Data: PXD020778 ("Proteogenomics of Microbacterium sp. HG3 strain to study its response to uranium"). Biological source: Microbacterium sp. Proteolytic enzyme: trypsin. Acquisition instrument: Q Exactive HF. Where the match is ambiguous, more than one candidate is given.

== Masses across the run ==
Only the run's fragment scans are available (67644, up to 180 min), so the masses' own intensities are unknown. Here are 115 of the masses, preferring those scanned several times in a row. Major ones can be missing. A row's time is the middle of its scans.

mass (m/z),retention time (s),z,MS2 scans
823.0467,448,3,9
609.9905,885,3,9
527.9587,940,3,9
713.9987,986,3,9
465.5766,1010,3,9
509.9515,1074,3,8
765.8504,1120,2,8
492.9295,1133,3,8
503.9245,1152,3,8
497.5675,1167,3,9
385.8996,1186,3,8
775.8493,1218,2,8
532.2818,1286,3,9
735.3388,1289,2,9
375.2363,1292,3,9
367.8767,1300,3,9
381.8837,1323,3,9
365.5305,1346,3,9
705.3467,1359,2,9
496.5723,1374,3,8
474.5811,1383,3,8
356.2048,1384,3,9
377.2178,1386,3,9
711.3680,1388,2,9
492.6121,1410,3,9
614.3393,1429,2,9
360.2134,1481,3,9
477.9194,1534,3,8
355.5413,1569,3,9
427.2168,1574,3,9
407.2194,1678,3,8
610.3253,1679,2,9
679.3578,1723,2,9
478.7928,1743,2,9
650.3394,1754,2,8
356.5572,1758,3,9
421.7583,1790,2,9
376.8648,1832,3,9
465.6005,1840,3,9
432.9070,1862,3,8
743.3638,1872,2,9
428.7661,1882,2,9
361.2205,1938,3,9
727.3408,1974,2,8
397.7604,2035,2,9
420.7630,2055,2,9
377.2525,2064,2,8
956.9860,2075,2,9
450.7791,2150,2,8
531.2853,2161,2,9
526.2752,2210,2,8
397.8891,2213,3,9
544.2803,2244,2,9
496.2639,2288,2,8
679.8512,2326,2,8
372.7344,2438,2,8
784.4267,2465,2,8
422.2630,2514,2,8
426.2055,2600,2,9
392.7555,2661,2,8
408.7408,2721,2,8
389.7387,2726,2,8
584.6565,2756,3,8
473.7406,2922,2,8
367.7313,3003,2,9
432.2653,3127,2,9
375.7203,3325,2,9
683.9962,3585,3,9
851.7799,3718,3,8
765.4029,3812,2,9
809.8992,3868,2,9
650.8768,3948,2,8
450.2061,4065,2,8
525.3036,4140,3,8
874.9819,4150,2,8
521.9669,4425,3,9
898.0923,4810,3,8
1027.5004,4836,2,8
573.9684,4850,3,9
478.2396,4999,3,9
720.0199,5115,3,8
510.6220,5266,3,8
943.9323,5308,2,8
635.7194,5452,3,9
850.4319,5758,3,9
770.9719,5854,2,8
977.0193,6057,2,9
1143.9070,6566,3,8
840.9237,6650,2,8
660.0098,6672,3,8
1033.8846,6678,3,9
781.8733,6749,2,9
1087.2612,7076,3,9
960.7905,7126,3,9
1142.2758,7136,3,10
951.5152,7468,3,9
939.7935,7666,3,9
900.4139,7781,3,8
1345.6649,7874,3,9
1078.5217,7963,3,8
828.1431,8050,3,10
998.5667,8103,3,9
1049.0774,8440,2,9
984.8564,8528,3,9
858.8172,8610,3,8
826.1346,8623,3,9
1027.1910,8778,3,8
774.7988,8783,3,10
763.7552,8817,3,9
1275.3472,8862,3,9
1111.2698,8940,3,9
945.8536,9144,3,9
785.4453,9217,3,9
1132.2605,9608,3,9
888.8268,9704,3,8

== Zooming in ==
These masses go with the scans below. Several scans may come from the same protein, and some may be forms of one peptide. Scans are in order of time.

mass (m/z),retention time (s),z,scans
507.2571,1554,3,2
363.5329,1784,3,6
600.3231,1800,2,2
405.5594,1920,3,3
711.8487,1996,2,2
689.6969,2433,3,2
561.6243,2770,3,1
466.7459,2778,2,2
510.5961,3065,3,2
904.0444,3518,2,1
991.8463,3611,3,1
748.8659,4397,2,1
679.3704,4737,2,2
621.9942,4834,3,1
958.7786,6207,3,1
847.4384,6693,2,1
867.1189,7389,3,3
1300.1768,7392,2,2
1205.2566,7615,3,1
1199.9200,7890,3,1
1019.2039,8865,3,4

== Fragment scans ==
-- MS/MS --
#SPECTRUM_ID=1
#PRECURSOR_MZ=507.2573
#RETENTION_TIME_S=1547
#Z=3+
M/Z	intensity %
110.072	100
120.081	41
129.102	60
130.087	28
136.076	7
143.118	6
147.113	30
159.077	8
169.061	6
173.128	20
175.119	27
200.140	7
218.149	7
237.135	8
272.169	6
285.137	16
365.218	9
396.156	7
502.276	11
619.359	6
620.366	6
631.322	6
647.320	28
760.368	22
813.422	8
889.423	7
Possible peptides:
* M[Oxidation]LRETLEEHFAK - firm
From: Signal recognition particle receptor FtsY (ftsY, A0A4Y4B6J2, Microbacterium maritypicum)
What each peak is: 110.07: imm(H), 120.08: imm(F), 129.10: y1-H2O, 130.09: y1-NH3, 147.11: y1, 200.14: y2-H2O, 218.15: y2, 285.14: internal HF, 365.22: y3, 502.28: y4, 631.32: y5, 647.32: b5, 760.37: y6

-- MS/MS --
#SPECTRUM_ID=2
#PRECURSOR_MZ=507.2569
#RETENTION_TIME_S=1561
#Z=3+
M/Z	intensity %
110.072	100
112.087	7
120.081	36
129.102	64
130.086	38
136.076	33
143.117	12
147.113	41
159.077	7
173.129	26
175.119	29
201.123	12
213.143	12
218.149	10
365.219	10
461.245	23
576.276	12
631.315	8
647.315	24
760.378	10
The same precursor as scan 1 and at about the same time. Shared peaks include scan 1's b5, y1, y2, y3 and y5.
Possible peptides:
* M[Oxidation]LRETLEEHFAK - good
From: Signal recognition particle receptor FtsY (ftsY, A0A4Y4B6J2, Microbacterium maritypicum)
What each peak is: 110.07: imm(H), 112.09: imm(R-NH3), 120.08: imm(F), 129.10: y1-H2O, 130.09: y1-NH3, 147.11: y1, 201.12: y2-NH3, 218.15: y2, 365.22: y3, 631.32: y5, 647.32: b5, 760.38: parent^2

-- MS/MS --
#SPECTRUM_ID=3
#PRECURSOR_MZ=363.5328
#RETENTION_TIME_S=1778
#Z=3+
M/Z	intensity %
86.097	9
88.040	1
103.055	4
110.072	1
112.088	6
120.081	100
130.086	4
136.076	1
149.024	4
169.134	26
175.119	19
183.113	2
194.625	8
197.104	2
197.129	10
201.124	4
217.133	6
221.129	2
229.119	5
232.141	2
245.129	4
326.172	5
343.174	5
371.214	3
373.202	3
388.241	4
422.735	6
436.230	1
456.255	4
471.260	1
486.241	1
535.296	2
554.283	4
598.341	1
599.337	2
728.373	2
Possible peptides:
* FPVEIDGRR - firm
From: biotin carboxylase (MLI01_15450, A0A4Y4B8A4, Microbacterium maritypicum)
What each peak is: 86.10: imm(L/I), 88.04: imm(D), 112.09: imm(R-NH3), 120.08: imm(F), 169.13: internal PV-CO, 175.12: y1, 194.63: y3^2, 197.13: internal PV, 201.12: internal VE-CO, 217.13: a2, 229.12: internal VE, 245.13: b2, 326.17: internal PVE, 371.21: y3-NH3, 373.20: y6^2, 388.24: y3, 422.74: y7^2, 471.26: y8^2, 486.24: y4-NH3, 554.28: internal PVEID, 598.34: y5-H2O, 728.37: y6-NH3

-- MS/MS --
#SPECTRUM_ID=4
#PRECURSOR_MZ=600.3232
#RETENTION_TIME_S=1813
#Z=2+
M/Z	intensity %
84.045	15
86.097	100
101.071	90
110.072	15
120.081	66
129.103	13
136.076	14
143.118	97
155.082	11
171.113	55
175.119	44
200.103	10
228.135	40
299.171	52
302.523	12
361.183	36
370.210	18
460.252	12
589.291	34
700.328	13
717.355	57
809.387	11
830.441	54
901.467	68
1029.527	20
Possible peptides:
* AVQALQEVGER - firm
From: DUF445 domain-containing protein (PWF71_12275, A0AAJ5SLR3, Microbacterium maritypicum)
What each peak is: 84.05: imm(E-H2O), 86.10: imm(L/I), 101.07: imm(Q), 143.12: a2, 171.11: b2, 175.12: y1, 200.10: internal QA, 228.14: internal VQ, 299.17: b3, 361.18: y3, 370.21: b4, 460.25: y4, 589.29: y5, 700.33: y6-NH3, 717.36: y6, 830.44: y7, 901.47: y8, 1029.53: y9

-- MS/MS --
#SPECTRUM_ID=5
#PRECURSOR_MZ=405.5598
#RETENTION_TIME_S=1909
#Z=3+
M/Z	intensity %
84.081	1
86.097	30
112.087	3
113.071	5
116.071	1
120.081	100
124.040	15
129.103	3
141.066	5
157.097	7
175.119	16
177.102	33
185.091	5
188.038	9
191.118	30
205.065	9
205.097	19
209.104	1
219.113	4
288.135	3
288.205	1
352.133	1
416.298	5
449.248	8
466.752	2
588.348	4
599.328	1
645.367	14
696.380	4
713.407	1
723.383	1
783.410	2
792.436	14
Possible peptides:
* GFLPSPGRVER - firm
From: biotin carboxylase (MLI01_15450, A0A4Y4B8A4, Microbacterium maritypicum)
What each peak is: 86.10: imm(L/I), 112.09: imm(R-NH3), 120.08: imm(F), 157.10: internal PS-CO, 175.12: y1, 177.10: a2, 185.09: internal PS, 205.10: b2, 449.25: y8^2, 696.38: y6-NH3, 713.41: y6, 783.41: y7-NH3
Probably mixed in: AFGM[Oxidation]FGGDKLR (3+, m/z 405.54): 219.11: b2, 288.21: y2, 416.30: y3, 588.35: y5, 645.37: y6, 792.44: y7

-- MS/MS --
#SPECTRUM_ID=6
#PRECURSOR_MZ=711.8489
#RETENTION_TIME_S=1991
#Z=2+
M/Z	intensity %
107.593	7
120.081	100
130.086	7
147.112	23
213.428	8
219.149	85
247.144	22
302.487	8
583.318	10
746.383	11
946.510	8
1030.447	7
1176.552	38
Possible peptides:
* FVDDTVYHEAVK - good
From: DUF445 domain-containing protein (PWF71_12275, A0AAJ5SLR3, Microbacterium maritypicum)
What each peak is: 120.08: imm(F), 130.09: y1-NH3, 147.11: y1, 219.15: a2, 247.14: b2, 583.32: y5, 746.38: y6, 1176.55: y10

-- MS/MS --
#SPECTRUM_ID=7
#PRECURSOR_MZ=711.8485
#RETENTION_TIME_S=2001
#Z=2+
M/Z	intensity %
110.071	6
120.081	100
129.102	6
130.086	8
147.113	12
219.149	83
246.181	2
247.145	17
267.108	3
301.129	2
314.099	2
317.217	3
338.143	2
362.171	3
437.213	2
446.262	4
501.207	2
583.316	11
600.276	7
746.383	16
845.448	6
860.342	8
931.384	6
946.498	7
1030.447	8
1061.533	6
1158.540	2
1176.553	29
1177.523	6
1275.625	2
The same precursor as scan 6 and at about the same time. The peaks in common include scan 6's b2, y1, y5, y6 and y10.
Possible peptides:
* FVDDTVYHEAVK - firm
From: DUF445 domain-containing protein (PWF71_12275, A0AAJ5SLR3, Microbacterium maritypicum)
What each peak is: 110.07: imm(H), 120.08: imm(F), 129.10: y1-H2O, 130.09: y1-NH3, 147.11: y1, 219.15: a2, 246.18: y2, 247.15: b2, 267.11: internal HE, 301.13: internal YH, 317.22: y3, 362.17: b3, 437.21: internal HEAV, 446.26: y4, 501.21: internal YHEA, 583.32: y5, 746.38: y6, 845.45: y7, 946.50: y8, 1061.53: y9, 1158.54: y10-H2O, 1176.55: y10, 1177.52: b10, 1275.63: y11

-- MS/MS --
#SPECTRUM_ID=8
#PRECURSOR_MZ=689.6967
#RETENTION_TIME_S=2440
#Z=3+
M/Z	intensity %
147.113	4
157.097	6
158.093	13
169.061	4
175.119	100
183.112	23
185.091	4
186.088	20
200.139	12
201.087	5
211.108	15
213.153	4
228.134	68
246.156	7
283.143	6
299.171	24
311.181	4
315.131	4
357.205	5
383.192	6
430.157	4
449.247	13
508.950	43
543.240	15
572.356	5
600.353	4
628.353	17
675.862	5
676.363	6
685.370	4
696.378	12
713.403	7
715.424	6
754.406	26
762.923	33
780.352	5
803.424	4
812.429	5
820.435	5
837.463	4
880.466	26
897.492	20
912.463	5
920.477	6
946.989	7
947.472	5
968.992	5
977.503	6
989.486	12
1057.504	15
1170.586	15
Against scan 5, the neutral mass is about 852.41 Da heavier. Shared peaks include that scan's y1, y6 and y8^2. Moved by the same mass: that scan's b2 to 1057.50 (b10 here).
Possible peptides:
* INAEDPGRGFLPSPGRVER - firm
From: biotin carboxylase (MLI01_15450, A0A4Y4B8A4, Microbacterium maritypicum)
What each peak is: 157.10: internal PS-CO, 158.09: y1-NH3, 175.12: y1, 185.09: internal PS, 186.09: internal NA, 200.14: a2, 201.09: internal AE, 211.11: b2-NH3, 228.13: b2, 299.17: b3, 311.18: internal PGR, 315.13: internal NAE, 357.21: y6^2, 430.16: internal NAED, 449.25: y8^2, 543.24: b5, 628.35: internal PGRGFL, 696.38: y6-NH3, 713.40: y6, 754.41: y14-NH3^2, 762.92: y14^2, 820.44: y15^2, 880.47: y8-NH3, 897.49: y8, 920.48: y17^2, 946.99: b18^2, 968.99: y18-NH3^2, 977.50: y18^2, 1057.50: b10, 1170.59: b11

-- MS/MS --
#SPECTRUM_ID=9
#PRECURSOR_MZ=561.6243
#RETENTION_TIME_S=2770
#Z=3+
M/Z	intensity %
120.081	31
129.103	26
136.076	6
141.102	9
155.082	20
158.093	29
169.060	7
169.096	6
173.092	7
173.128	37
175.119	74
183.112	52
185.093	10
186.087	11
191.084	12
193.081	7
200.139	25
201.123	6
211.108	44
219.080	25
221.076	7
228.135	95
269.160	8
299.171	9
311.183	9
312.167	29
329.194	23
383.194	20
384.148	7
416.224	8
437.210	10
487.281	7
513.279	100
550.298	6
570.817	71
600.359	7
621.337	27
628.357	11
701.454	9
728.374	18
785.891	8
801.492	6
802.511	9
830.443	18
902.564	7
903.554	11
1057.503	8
Relative to scan 8, the neutral mass is about 384.22 Da lighter. The peaks in common include scan 8's b2, b3, b10 and y1. Moved by the same mass, divided by the ion's charge: scan 8's y6 to 329.19 (y3 here), y8 to 513.28 (y5 here), y14^2 to 570.82 (y11^2 here), y17^2 to 728.37 (y14^2 here).
Possible peptides:
* INAEDPGRGFLPSPGR - firm
From: biotin carboxylase (MLI01_15450, A0A4Y4B8A4, Microbacterium maritypicum)
What each peak is: 120.08: imm(F), 155.08: internal PG, 158.09: y1-NH3, 175.12: y1, 185.09: internal PS, 186.09: internal NA, 200.14: a2, 211.11: b2-NH3, 228.14: b2, 299.17: b3, 311.18: y3-H2O, 312.17: y3-NH3, 329.19: y3, 416.22: y4, 513.28: y5, 570.82: y11^2, 628.36: internal PGRGFL, 728.37: y14^2, 830.44: y8, 1057.50: b10

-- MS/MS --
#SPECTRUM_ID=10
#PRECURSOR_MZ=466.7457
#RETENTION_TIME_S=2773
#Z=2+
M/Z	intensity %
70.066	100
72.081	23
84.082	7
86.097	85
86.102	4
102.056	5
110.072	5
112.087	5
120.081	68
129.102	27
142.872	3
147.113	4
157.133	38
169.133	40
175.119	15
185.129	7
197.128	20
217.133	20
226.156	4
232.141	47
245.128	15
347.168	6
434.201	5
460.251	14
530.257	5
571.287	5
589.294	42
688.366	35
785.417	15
Compared with scan 3, the neutral mass is about 156.10 Da lighter. Recurring here: that scan's b2 and y1. Moved by the same mass: scan 3's y3 to 232.14 (y2 here).
Possible peptides:
* FPVEIDGR - firm
From: biotin carboxylase (MLI01_15450, A0A4Y4B8A4, Microbacterium maritypicum)
What each peak is: 70.07: imm(P), 72.08: imm(V), 86.10: imm(L/I), 102.06: imm(E), 112.09: imm(R-NH3), 120.08: imm(F), 169.13: internal PV-CO, 175.12: y1, 197.13: internal PV, 217.13: a2, 232.14: y2, 245.13: b2, 347.17: y3, 460.25: y4, 571.29: y5-H2O, 589.29: y5, 688.37: y6, 785.42: y7

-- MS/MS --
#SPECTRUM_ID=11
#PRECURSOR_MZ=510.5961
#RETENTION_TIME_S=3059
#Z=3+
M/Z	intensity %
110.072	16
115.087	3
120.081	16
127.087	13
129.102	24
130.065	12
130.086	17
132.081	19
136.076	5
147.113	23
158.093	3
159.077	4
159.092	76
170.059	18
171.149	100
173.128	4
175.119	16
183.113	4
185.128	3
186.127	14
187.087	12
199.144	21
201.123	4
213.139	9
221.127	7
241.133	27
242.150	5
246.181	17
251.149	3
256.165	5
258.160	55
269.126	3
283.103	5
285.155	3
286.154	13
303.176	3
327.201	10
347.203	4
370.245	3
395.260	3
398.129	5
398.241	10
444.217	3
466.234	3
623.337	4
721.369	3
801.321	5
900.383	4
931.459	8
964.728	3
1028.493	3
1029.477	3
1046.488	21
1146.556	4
Possible peptides:
* VVWVDGGGHTFEVK - good
What each peak is: 110.07: imm(H), 120.08: imm(F), 129.10: y1-H2O, 130.09: y1-NH3, 147.11: y1, 159.09: imm(W), 171.15: a2, 199.14: b2, 246.18: y2, 258.16: internal VW-CO, 286.15: internal VW, 466.23: y9^2, 623.34: y5, 931.46: y9, 1046.49: y10

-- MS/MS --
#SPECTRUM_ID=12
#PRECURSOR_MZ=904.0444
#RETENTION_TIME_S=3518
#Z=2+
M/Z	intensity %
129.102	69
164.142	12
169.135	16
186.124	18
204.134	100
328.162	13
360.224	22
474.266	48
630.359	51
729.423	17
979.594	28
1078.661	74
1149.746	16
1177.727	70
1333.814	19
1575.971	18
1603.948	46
Possible peptides:
* LTERPAVVLVVGVNGVGK - good
From: Signal recognition particle receptor FtsY (ftsY, A0A4Y4B6J2, Microbacterium maritypicum)
What each peak is: 129.10: y1-H2O, 186.12: y2-H2O, 204.13: y2, 328.16: internal GVNG, 360.22: y4, 474.27: y5, 630.36: y7, 729.42: y8, 979.59: b9, 1078.66: b10, 1177.73: b11, 1333.81: b13, 1603.95: b16

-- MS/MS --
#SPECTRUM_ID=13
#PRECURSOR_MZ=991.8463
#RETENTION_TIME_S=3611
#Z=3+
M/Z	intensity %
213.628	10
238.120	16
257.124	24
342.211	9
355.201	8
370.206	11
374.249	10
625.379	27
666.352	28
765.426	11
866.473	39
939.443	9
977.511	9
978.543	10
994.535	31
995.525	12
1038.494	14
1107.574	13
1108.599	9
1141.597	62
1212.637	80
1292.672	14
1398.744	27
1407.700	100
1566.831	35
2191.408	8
Possible peptides:
* GGAAIVRPQQEGQDPASVAFQTVEYAKR - firm
From: Signal recognition particle receptor FtsY (ftsY, A0A4Y4B6J2, Microbacterium maritypicum)
What each peak is: 257.12: b4, 342.21: a5, 355.20: internal PASV, 370.21: b5, 374.25: y3, 625.38: b7, 666.35: y5, 765.43: y6, 866.47: y7, 977.51: y8-NH3, 978.54: b10, 994.54: y8, 1107.57: b11, 1141.60: y9, 1212.64: y10, 1292.67: b13, 1398.74: y12, 1407.70: b14, 1566.83: y14

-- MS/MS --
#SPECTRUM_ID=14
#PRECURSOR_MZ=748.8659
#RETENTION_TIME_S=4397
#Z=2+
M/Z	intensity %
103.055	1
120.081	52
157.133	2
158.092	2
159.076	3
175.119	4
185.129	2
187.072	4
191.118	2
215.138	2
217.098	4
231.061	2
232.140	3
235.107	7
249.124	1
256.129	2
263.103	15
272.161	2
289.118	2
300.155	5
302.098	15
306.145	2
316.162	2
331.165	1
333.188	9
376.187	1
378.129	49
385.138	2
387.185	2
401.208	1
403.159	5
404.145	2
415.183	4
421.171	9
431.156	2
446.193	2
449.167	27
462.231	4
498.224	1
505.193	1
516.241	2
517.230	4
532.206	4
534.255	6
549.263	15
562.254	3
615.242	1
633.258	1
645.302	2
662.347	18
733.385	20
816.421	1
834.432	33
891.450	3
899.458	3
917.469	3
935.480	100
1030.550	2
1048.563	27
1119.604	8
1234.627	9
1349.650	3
Possible peptides:
* FDDAITTALSETGR - firm
What each peak is: 120.08: imm(F), 157.13: internal AI-CO, 158.09: y1-NH3, 159.08: internal TG, 175.12: y1, 185.13: internal AI, 187.07: internal DA, 215.14: internal IT, 231.06: internal DD, 232.14: y2, 235.11: a2, 263.10: b2, 272.16: internal ALS, 300.16: internal DAI, 302.10: internal DDA, 316.16: y3-NH3, 333.19: y3, 378.13: b3, 415.18: internal DDAI, 421.17: a4, 431.16: b4-H2O, 449.17: b4, 462.23: y4, 534.26: a5, 549.26: y5, 562.25: b5, 662.35: y6, 733.39: y7, 816.42: y8-H2O, 834.43: y8, 917.47: y9-H2O, 935.48: y9, 1030.55: y10-H2O, 1048.56: y10, 1119.60: y11, 1234.63: y12, 1349.65: y13

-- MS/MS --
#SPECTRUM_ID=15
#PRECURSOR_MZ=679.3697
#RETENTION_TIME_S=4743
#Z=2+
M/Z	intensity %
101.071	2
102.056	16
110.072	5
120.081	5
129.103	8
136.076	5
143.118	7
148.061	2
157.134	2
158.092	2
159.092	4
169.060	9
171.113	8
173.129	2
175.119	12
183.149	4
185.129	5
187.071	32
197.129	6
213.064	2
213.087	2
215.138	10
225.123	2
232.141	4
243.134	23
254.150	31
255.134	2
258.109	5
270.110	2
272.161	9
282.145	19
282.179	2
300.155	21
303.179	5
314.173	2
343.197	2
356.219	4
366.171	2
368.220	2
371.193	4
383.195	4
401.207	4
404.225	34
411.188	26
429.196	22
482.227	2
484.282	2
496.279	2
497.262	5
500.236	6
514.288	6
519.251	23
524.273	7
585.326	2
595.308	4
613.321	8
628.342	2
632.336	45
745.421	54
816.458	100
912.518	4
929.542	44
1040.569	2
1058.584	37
Possible peptides:
* EGIEIAIIDTAGR - firm
From: Signal recognition particle receptor FtsY (ftsY, A0A4Y4B6J2, Microbacterium maritypicum)
What each peak is: 102.06: a1, 143.12: internal GI-CO, 157.13: internal IA-CO, 158.09: y1-NH3, 169.06: b2-H2O, 171.11: internal GI, 175.12: y1, 185.13: internal IA, 187.07: b2, 215.14: internal IE-CO, 225.12: internal IE-H2O, 232.14: y2, 243.13: internal IE, 272.16: a3, 282.15: b3-H2O, 300.16: b3, 303.18: y3, 314.17: internal EIA, 356.22: internal IEI, 401.21: a4, 404.23: y4, 411.19: b4-H2O, 429.20: b4, 519.25: y5, 524.27: b5-H2O, 585.33: a6, 595.31: b6-H2O, 613.32: b6, 632.34: y6, 745.42: y7, 816.46: y8, 912.52: y9-NH3, 929.54: y9, 1040.57: y10-H2O, 1058.58: y10

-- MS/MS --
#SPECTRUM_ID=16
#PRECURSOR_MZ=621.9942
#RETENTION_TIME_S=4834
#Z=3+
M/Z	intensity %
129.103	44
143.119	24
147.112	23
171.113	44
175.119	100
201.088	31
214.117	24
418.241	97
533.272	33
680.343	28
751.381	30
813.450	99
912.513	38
Possible peptides:
* VVRELSEVAEAFDAATR at M+1 - good
From: biotin carboxylase (MLI01_15450, A0A4Y4B8A4, Microbacterium maritypicum)
What each peak is: 143.12: internal VA-CO, 171.11: internal VA, 175.12: y1, 201.09: internal AE, 418.24: y4, 533.27: y5, 680.34: y6, 751.38: y7, 813.45: b7, 912.51: b8

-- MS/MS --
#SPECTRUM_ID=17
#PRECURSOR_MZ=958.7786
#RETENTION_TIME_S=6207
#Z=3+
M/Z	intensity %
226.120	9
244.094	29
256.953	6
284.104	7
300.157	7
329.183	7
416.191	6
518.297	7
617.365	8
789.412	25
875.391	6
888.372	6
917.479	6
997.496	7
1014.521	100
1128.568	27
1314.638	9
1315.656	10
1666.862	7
Possible peptides:
* DAGLDDPGFNSGSLDVWNPQGDVTIER - good
From: Endo-alpha-N-acetylgalactosaminidase (F6W70_11765, A0AAD3ZXP0, Microbacterium maritypicum)
What each peak is: 226.12: internal PQ, 244.09: b3, 416.19: internal PGFN, 518.30: y4, 617.37: y5, 789.41: y7, 888.37: b9, 917.48: y8, 997.50: y9-NH3, 1014.52: y9, 1128.57: y10, 1314.64: y11

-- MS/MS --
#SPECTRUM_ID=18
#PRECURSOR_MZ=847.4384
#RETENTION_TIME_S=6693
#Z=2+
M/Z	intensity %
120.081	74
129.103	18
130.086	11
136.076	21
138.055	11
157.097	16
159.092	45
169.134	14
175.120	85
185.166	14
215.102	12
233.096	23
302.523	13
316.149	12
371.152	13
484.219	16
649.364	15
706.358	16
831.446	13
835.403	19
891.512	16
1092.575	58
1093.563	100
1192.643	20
Possible peptides:
* VDTWVSDAAVFLVDR at M+1 - good
From: DUF445 domain-containing protein (PWF71_12275, A0AAJ5SLR3, Microbacterium maritypicum)
What each peak is: 120.08: imm(F), 159.09: imm(W), 175.12: y1, 215.10: b2, 316.15: b3, 484.22: b4-H2O, 649.36: y5, 1092.58: y10

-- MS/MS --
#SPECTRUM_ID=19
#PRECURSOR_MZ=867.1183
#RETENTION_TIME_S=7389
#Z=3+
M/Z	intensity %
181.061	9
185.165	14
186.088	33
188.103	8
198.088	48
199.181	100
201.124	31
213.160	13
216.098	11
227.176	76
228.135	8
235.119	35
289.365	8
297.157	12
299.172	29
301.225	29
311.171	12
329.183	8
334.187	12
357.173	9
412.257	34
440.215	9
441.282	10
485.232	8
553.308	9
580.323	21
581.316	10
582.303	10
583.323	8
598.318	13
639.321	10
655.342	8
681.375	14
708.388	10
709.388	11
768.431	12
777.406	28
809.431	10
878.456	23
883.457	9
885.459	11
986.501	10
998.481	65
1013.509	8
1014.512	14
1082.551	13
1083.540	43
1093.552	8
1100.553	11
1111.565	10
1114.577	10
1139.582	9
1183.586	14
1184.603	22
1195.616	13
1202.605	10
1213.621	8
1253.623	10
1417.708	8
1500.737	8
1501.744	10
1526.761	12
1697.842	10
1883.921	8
Possible peptides:
* LLGQGEGIDDLTGFTPHVFVQSLVG - good
From: Signal recognition particle receptor FtsY (ftsY, A0A4Y4B6J2, Microbacterium maritypicum)
What each peak is: 199.18: a2, 227.18: b2, 299.17: internal LGQ, 311.17: internal QSL-H2O, 329.18: internal QSL, 334.19: internal PHV, 412.26: b4, 580.32: internal PHVFV, 583.32: y11-H2O^2, 598.32: b6, 655.34: b7, 708.39: internal PHVFVQ, 768.43: b8, 883.46: b9, 998.48: b10, 1093.55: b11-H2O, 1111.57: b11, 1500.74: b15-NH3, 1501.74: b15-NH3 iso1

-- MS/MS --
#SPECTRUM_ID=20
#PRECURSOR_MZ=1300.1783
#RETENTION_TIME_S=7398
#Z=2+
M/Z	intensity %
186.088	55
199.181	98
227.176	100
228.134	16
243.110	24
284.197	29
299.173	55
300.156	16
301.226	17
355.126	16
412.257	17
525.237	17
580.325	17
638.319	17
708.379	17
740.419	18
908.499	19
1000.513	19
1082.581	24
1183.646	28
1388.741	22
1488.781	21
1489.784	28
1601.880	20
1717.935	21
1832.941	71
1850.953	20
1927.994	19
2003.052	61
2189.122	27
Possible peptides:
* LLGQGEGIDDLTGFTPHVFVQSLVG - good
From: Signal recognition particle receptor FtsY (ftsY, A0A4Y4B6J2, Microbacterium maritypicum)
What each peak is: 186.09: internal GQ, 199.18: a2, 227.18: b2, 228.13: internal VQ, 243.11: internal GQG, 284.20: b3, 299.17: internal LGQ, 300.16: internal EGI, 412.26: b4, 580.33: internal PHVFV, 638.32: b7-NH3, 708.38: internal PHVFVQ, 1082.58: y10, 1183.65: y11, 1488.78: y14, 1489.78: y14 iso1, 1601.88: y15, 1832.94: b18-H2O, 1850.95: b18, 1927.99: y18-NH3

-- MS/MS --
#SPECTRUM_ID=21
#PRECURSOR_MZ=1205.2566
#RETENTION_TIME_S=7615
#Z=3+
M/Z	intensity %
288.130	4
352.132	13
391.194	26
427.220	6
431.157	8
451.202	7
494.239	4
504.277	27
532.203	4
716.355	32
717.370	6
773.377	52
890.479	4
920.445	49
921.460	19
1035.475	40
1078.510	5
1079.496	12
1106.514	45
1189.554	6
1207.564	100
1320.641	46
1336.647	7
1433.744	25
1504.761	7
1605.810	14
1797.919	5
Possible peptides:
* GM[Oxidation]FVKPTIDETTWEDLETALITADFGPDISER - good
From: Signal recognition particle receptor FtsY (ftsY, A0A4Y4B6J2, Microbacterium maritypicum)
What each peak is: 352.13: b3, 391.19: y3, 427.22: internal PTID, 431.16: internal WED, 451.20: b4, 504.28: y4, 532.20: internal TWED, 716.36: y6, 717.37: y13^2, 773.38: y7, 890.48: b8, 920.45: y8, 1035.48: y9, 1106.51: y10, 1189.55: y11-H2O, 1207.56: y11, 1320.64: y12, 1336.65: b12, 1433.74: y13, 1504.76: y14, 1605.81: y15

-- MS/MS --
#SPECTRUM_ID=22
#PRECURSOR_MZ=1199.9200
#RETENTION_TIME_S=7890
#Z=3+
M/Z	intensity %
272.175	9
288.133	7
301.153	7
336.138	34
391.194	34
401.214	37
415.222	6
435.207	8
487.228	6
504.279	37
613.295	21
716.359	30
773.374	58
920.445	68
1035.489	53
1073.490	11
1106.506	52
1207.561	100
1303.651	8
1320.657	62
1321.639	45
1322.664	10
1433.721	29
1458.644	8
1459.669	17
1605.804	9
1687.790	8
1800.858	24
Compared with scan 21, this peptide measures about 16.01 Da lighter. Recurring here: scan 21's y6, y7, y8, y9, y10, y11, y13 and y15. Moved by the same mass: scan 21's b12 to 1320.66.
Possible peptides:
* GMFVKPTIDETTWEDLETALITADFGPDISER - good
From: Signal recognition particle receptor FtsY (ftsY, A0A4Y4B6J2, Microbacterium maritypicum)
What each peak is: 288.13: internal TW, 301.15: y5-H2O^2, 336.14: b3, 391.19: y3, 415.22: internal LETA, 435.21: b4, 504.28: y4, 716.36: y6, 773.37: y7, 920.45: y8, 1035.49: y9, 1106.51: y10, 1207.56: y11, 1320.66: b12, 1433.72: y13, 1605.80: y15

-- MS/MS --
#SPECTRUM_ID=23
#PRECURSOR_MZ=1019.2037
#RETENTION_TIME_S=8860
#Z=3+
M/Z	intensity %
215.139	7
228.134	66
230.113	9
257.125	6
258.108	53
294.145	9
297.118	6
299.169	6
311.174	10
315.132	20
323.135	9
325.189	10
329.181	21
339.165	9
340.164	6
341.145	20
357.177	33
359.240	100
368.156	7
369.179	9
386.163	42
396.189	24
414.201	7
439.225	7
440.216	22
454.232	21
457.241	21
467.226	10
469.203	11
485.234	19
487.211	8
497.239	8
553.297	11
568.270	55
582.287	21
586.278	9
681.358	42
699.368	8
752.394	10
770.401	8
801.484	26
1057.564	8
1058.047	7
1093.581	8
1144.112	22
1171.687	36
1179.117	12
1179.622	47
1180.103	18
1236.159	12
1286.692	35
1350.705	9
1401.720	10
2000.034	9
Possible peptides:
* VGAEGATIATAVLNALSDDDVRDLITDLAR - good
From: DUF445 domain-containing protein (PWF71_12275, A0AAJ5SLR3, Microbacterium maritypicum)
What each peak is: 215.14: internal TI, 228.13: b3, 230.11: internal GAT, 258.11: internal GAE, 315.13: internal GAEG, 329.18: a4, 339.17: b4-H2O, 357.18: b4, 359.24: y3, 396.19: b5-H2O, 414.20: b5, 457.24: y4-NH3, 467.23: b6-H2O, 485.23: b6, 568.27: b7-H2O, 586.28: b7, 681.36: b8-H2O, 699.37: b8, 752.39: b9-H2O, 770.40: b9, 801.48: y7, 1057.56: y19^2, 1171.69: y10, 1179.12: y22^2, 1286.69: y11, 1401.72: y12

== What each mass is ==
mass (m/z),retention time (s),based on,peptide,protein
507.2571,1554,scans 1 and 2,M[Oxidation]LRETLEEHFAK,ftsY
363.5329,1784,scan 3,FPVEIDGRR,biotin carboxylase (A0A4Y4B8A4)
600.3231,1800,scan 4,AVQALQEVGER,DUF445 domain-containing protein (A0AAJ5SLR3)
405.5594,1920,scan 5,GFLPSPGRVER,biotin carboxylase (A0A4Y4B8A4)
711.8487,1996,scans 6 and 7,FVDDTVYHEAVK,DUF445 domain-containing protein (A0AAJ5SLR3)
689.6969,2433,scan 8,INAEDPGRGFLPSPGRVER,biotin carboxylase (A0A4Y4B8A4)
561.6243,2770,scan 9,INAEDPGRGFLPSPGR,biotin carboxylase (A0A4Y4B8A4)
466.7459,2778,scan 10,FPVEIDGR,biotin carboxylase (A0A4Y4B8A4)
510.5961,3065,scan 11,VVWVDGGGHTFEVK,-
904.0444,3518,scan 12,LTERPAVVLVVGVNGVGK,ftsY
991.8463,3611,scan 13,GGAAIVRPQQEGQDPASVAFQTVEYAKR,ftsY
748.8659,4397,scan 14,FDDAITTALSETGR,-
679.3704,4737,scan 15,EGIEIAIIDTAGR,ftsY
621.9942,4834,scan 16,VVRELSEVAEAFDAATR at M+1,biotin carboxylase (A0A4Y4B8A4)
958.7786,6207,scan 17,DAGLDDPGFNSGSLDVWNPQGDVTIER,Endo-alpha-N-acetylgalactosaminidase (A0AAD3ZXP0)
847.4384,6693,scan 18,VDTWVSDAAVFLVDR at M+1,DUF445 domain-containing protein (A0AAJ5SLR3)
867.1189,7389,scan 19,LLGQGEGIDDLTGFTPHVFVQSLVG,ftsY
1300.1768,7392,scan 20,LLGQGEGIDDLTGFTPHVFVQSLVG,ftsY
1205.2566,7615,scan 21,GM[Oxidation]FVKPTIDETTWEDLETALITADFGPDISER,ftsY
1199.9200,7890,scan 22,GMFVKPTIDETTWEDLETALITADFGPDISER,ftsY
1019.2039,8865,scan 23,VGAEGATIATAVLNALSDDDVRDLITDLAR,DUF445 domain-containing protein (A0AAJ5SLR3)

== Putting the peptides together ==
- Scans 1, 2, 12, 13, 15, 19, 20, 21 and 22: 6 peptides of Signal recognition particle receptor FtsY (ftsY, A0A4Y4B6J2, Microbacterium maritypicum). These scans cover residues 14-45, 68-79, 86-103, 144-184 and 266-290 of its 290 residues.
- Scans 3, 5, 8, 9, 10 and 16: 6 peptides of biotin carboxylase (MLI01_15450, A0A4Y4B8A4, Microbacterium maritypicum). These scans cover residues 178-194, 346-364 and 475-483 of its 579 residues.
- Scans 4, 6, 7, 18 and 23: 4 peptides of DUF445 domain-containing protein (PWF71_12275, A0AAJ5SLR3, Microbacterium maritypicum). These scans cover residues 141-170, 236-247, 328-338 and 349-363 of its 425 residues.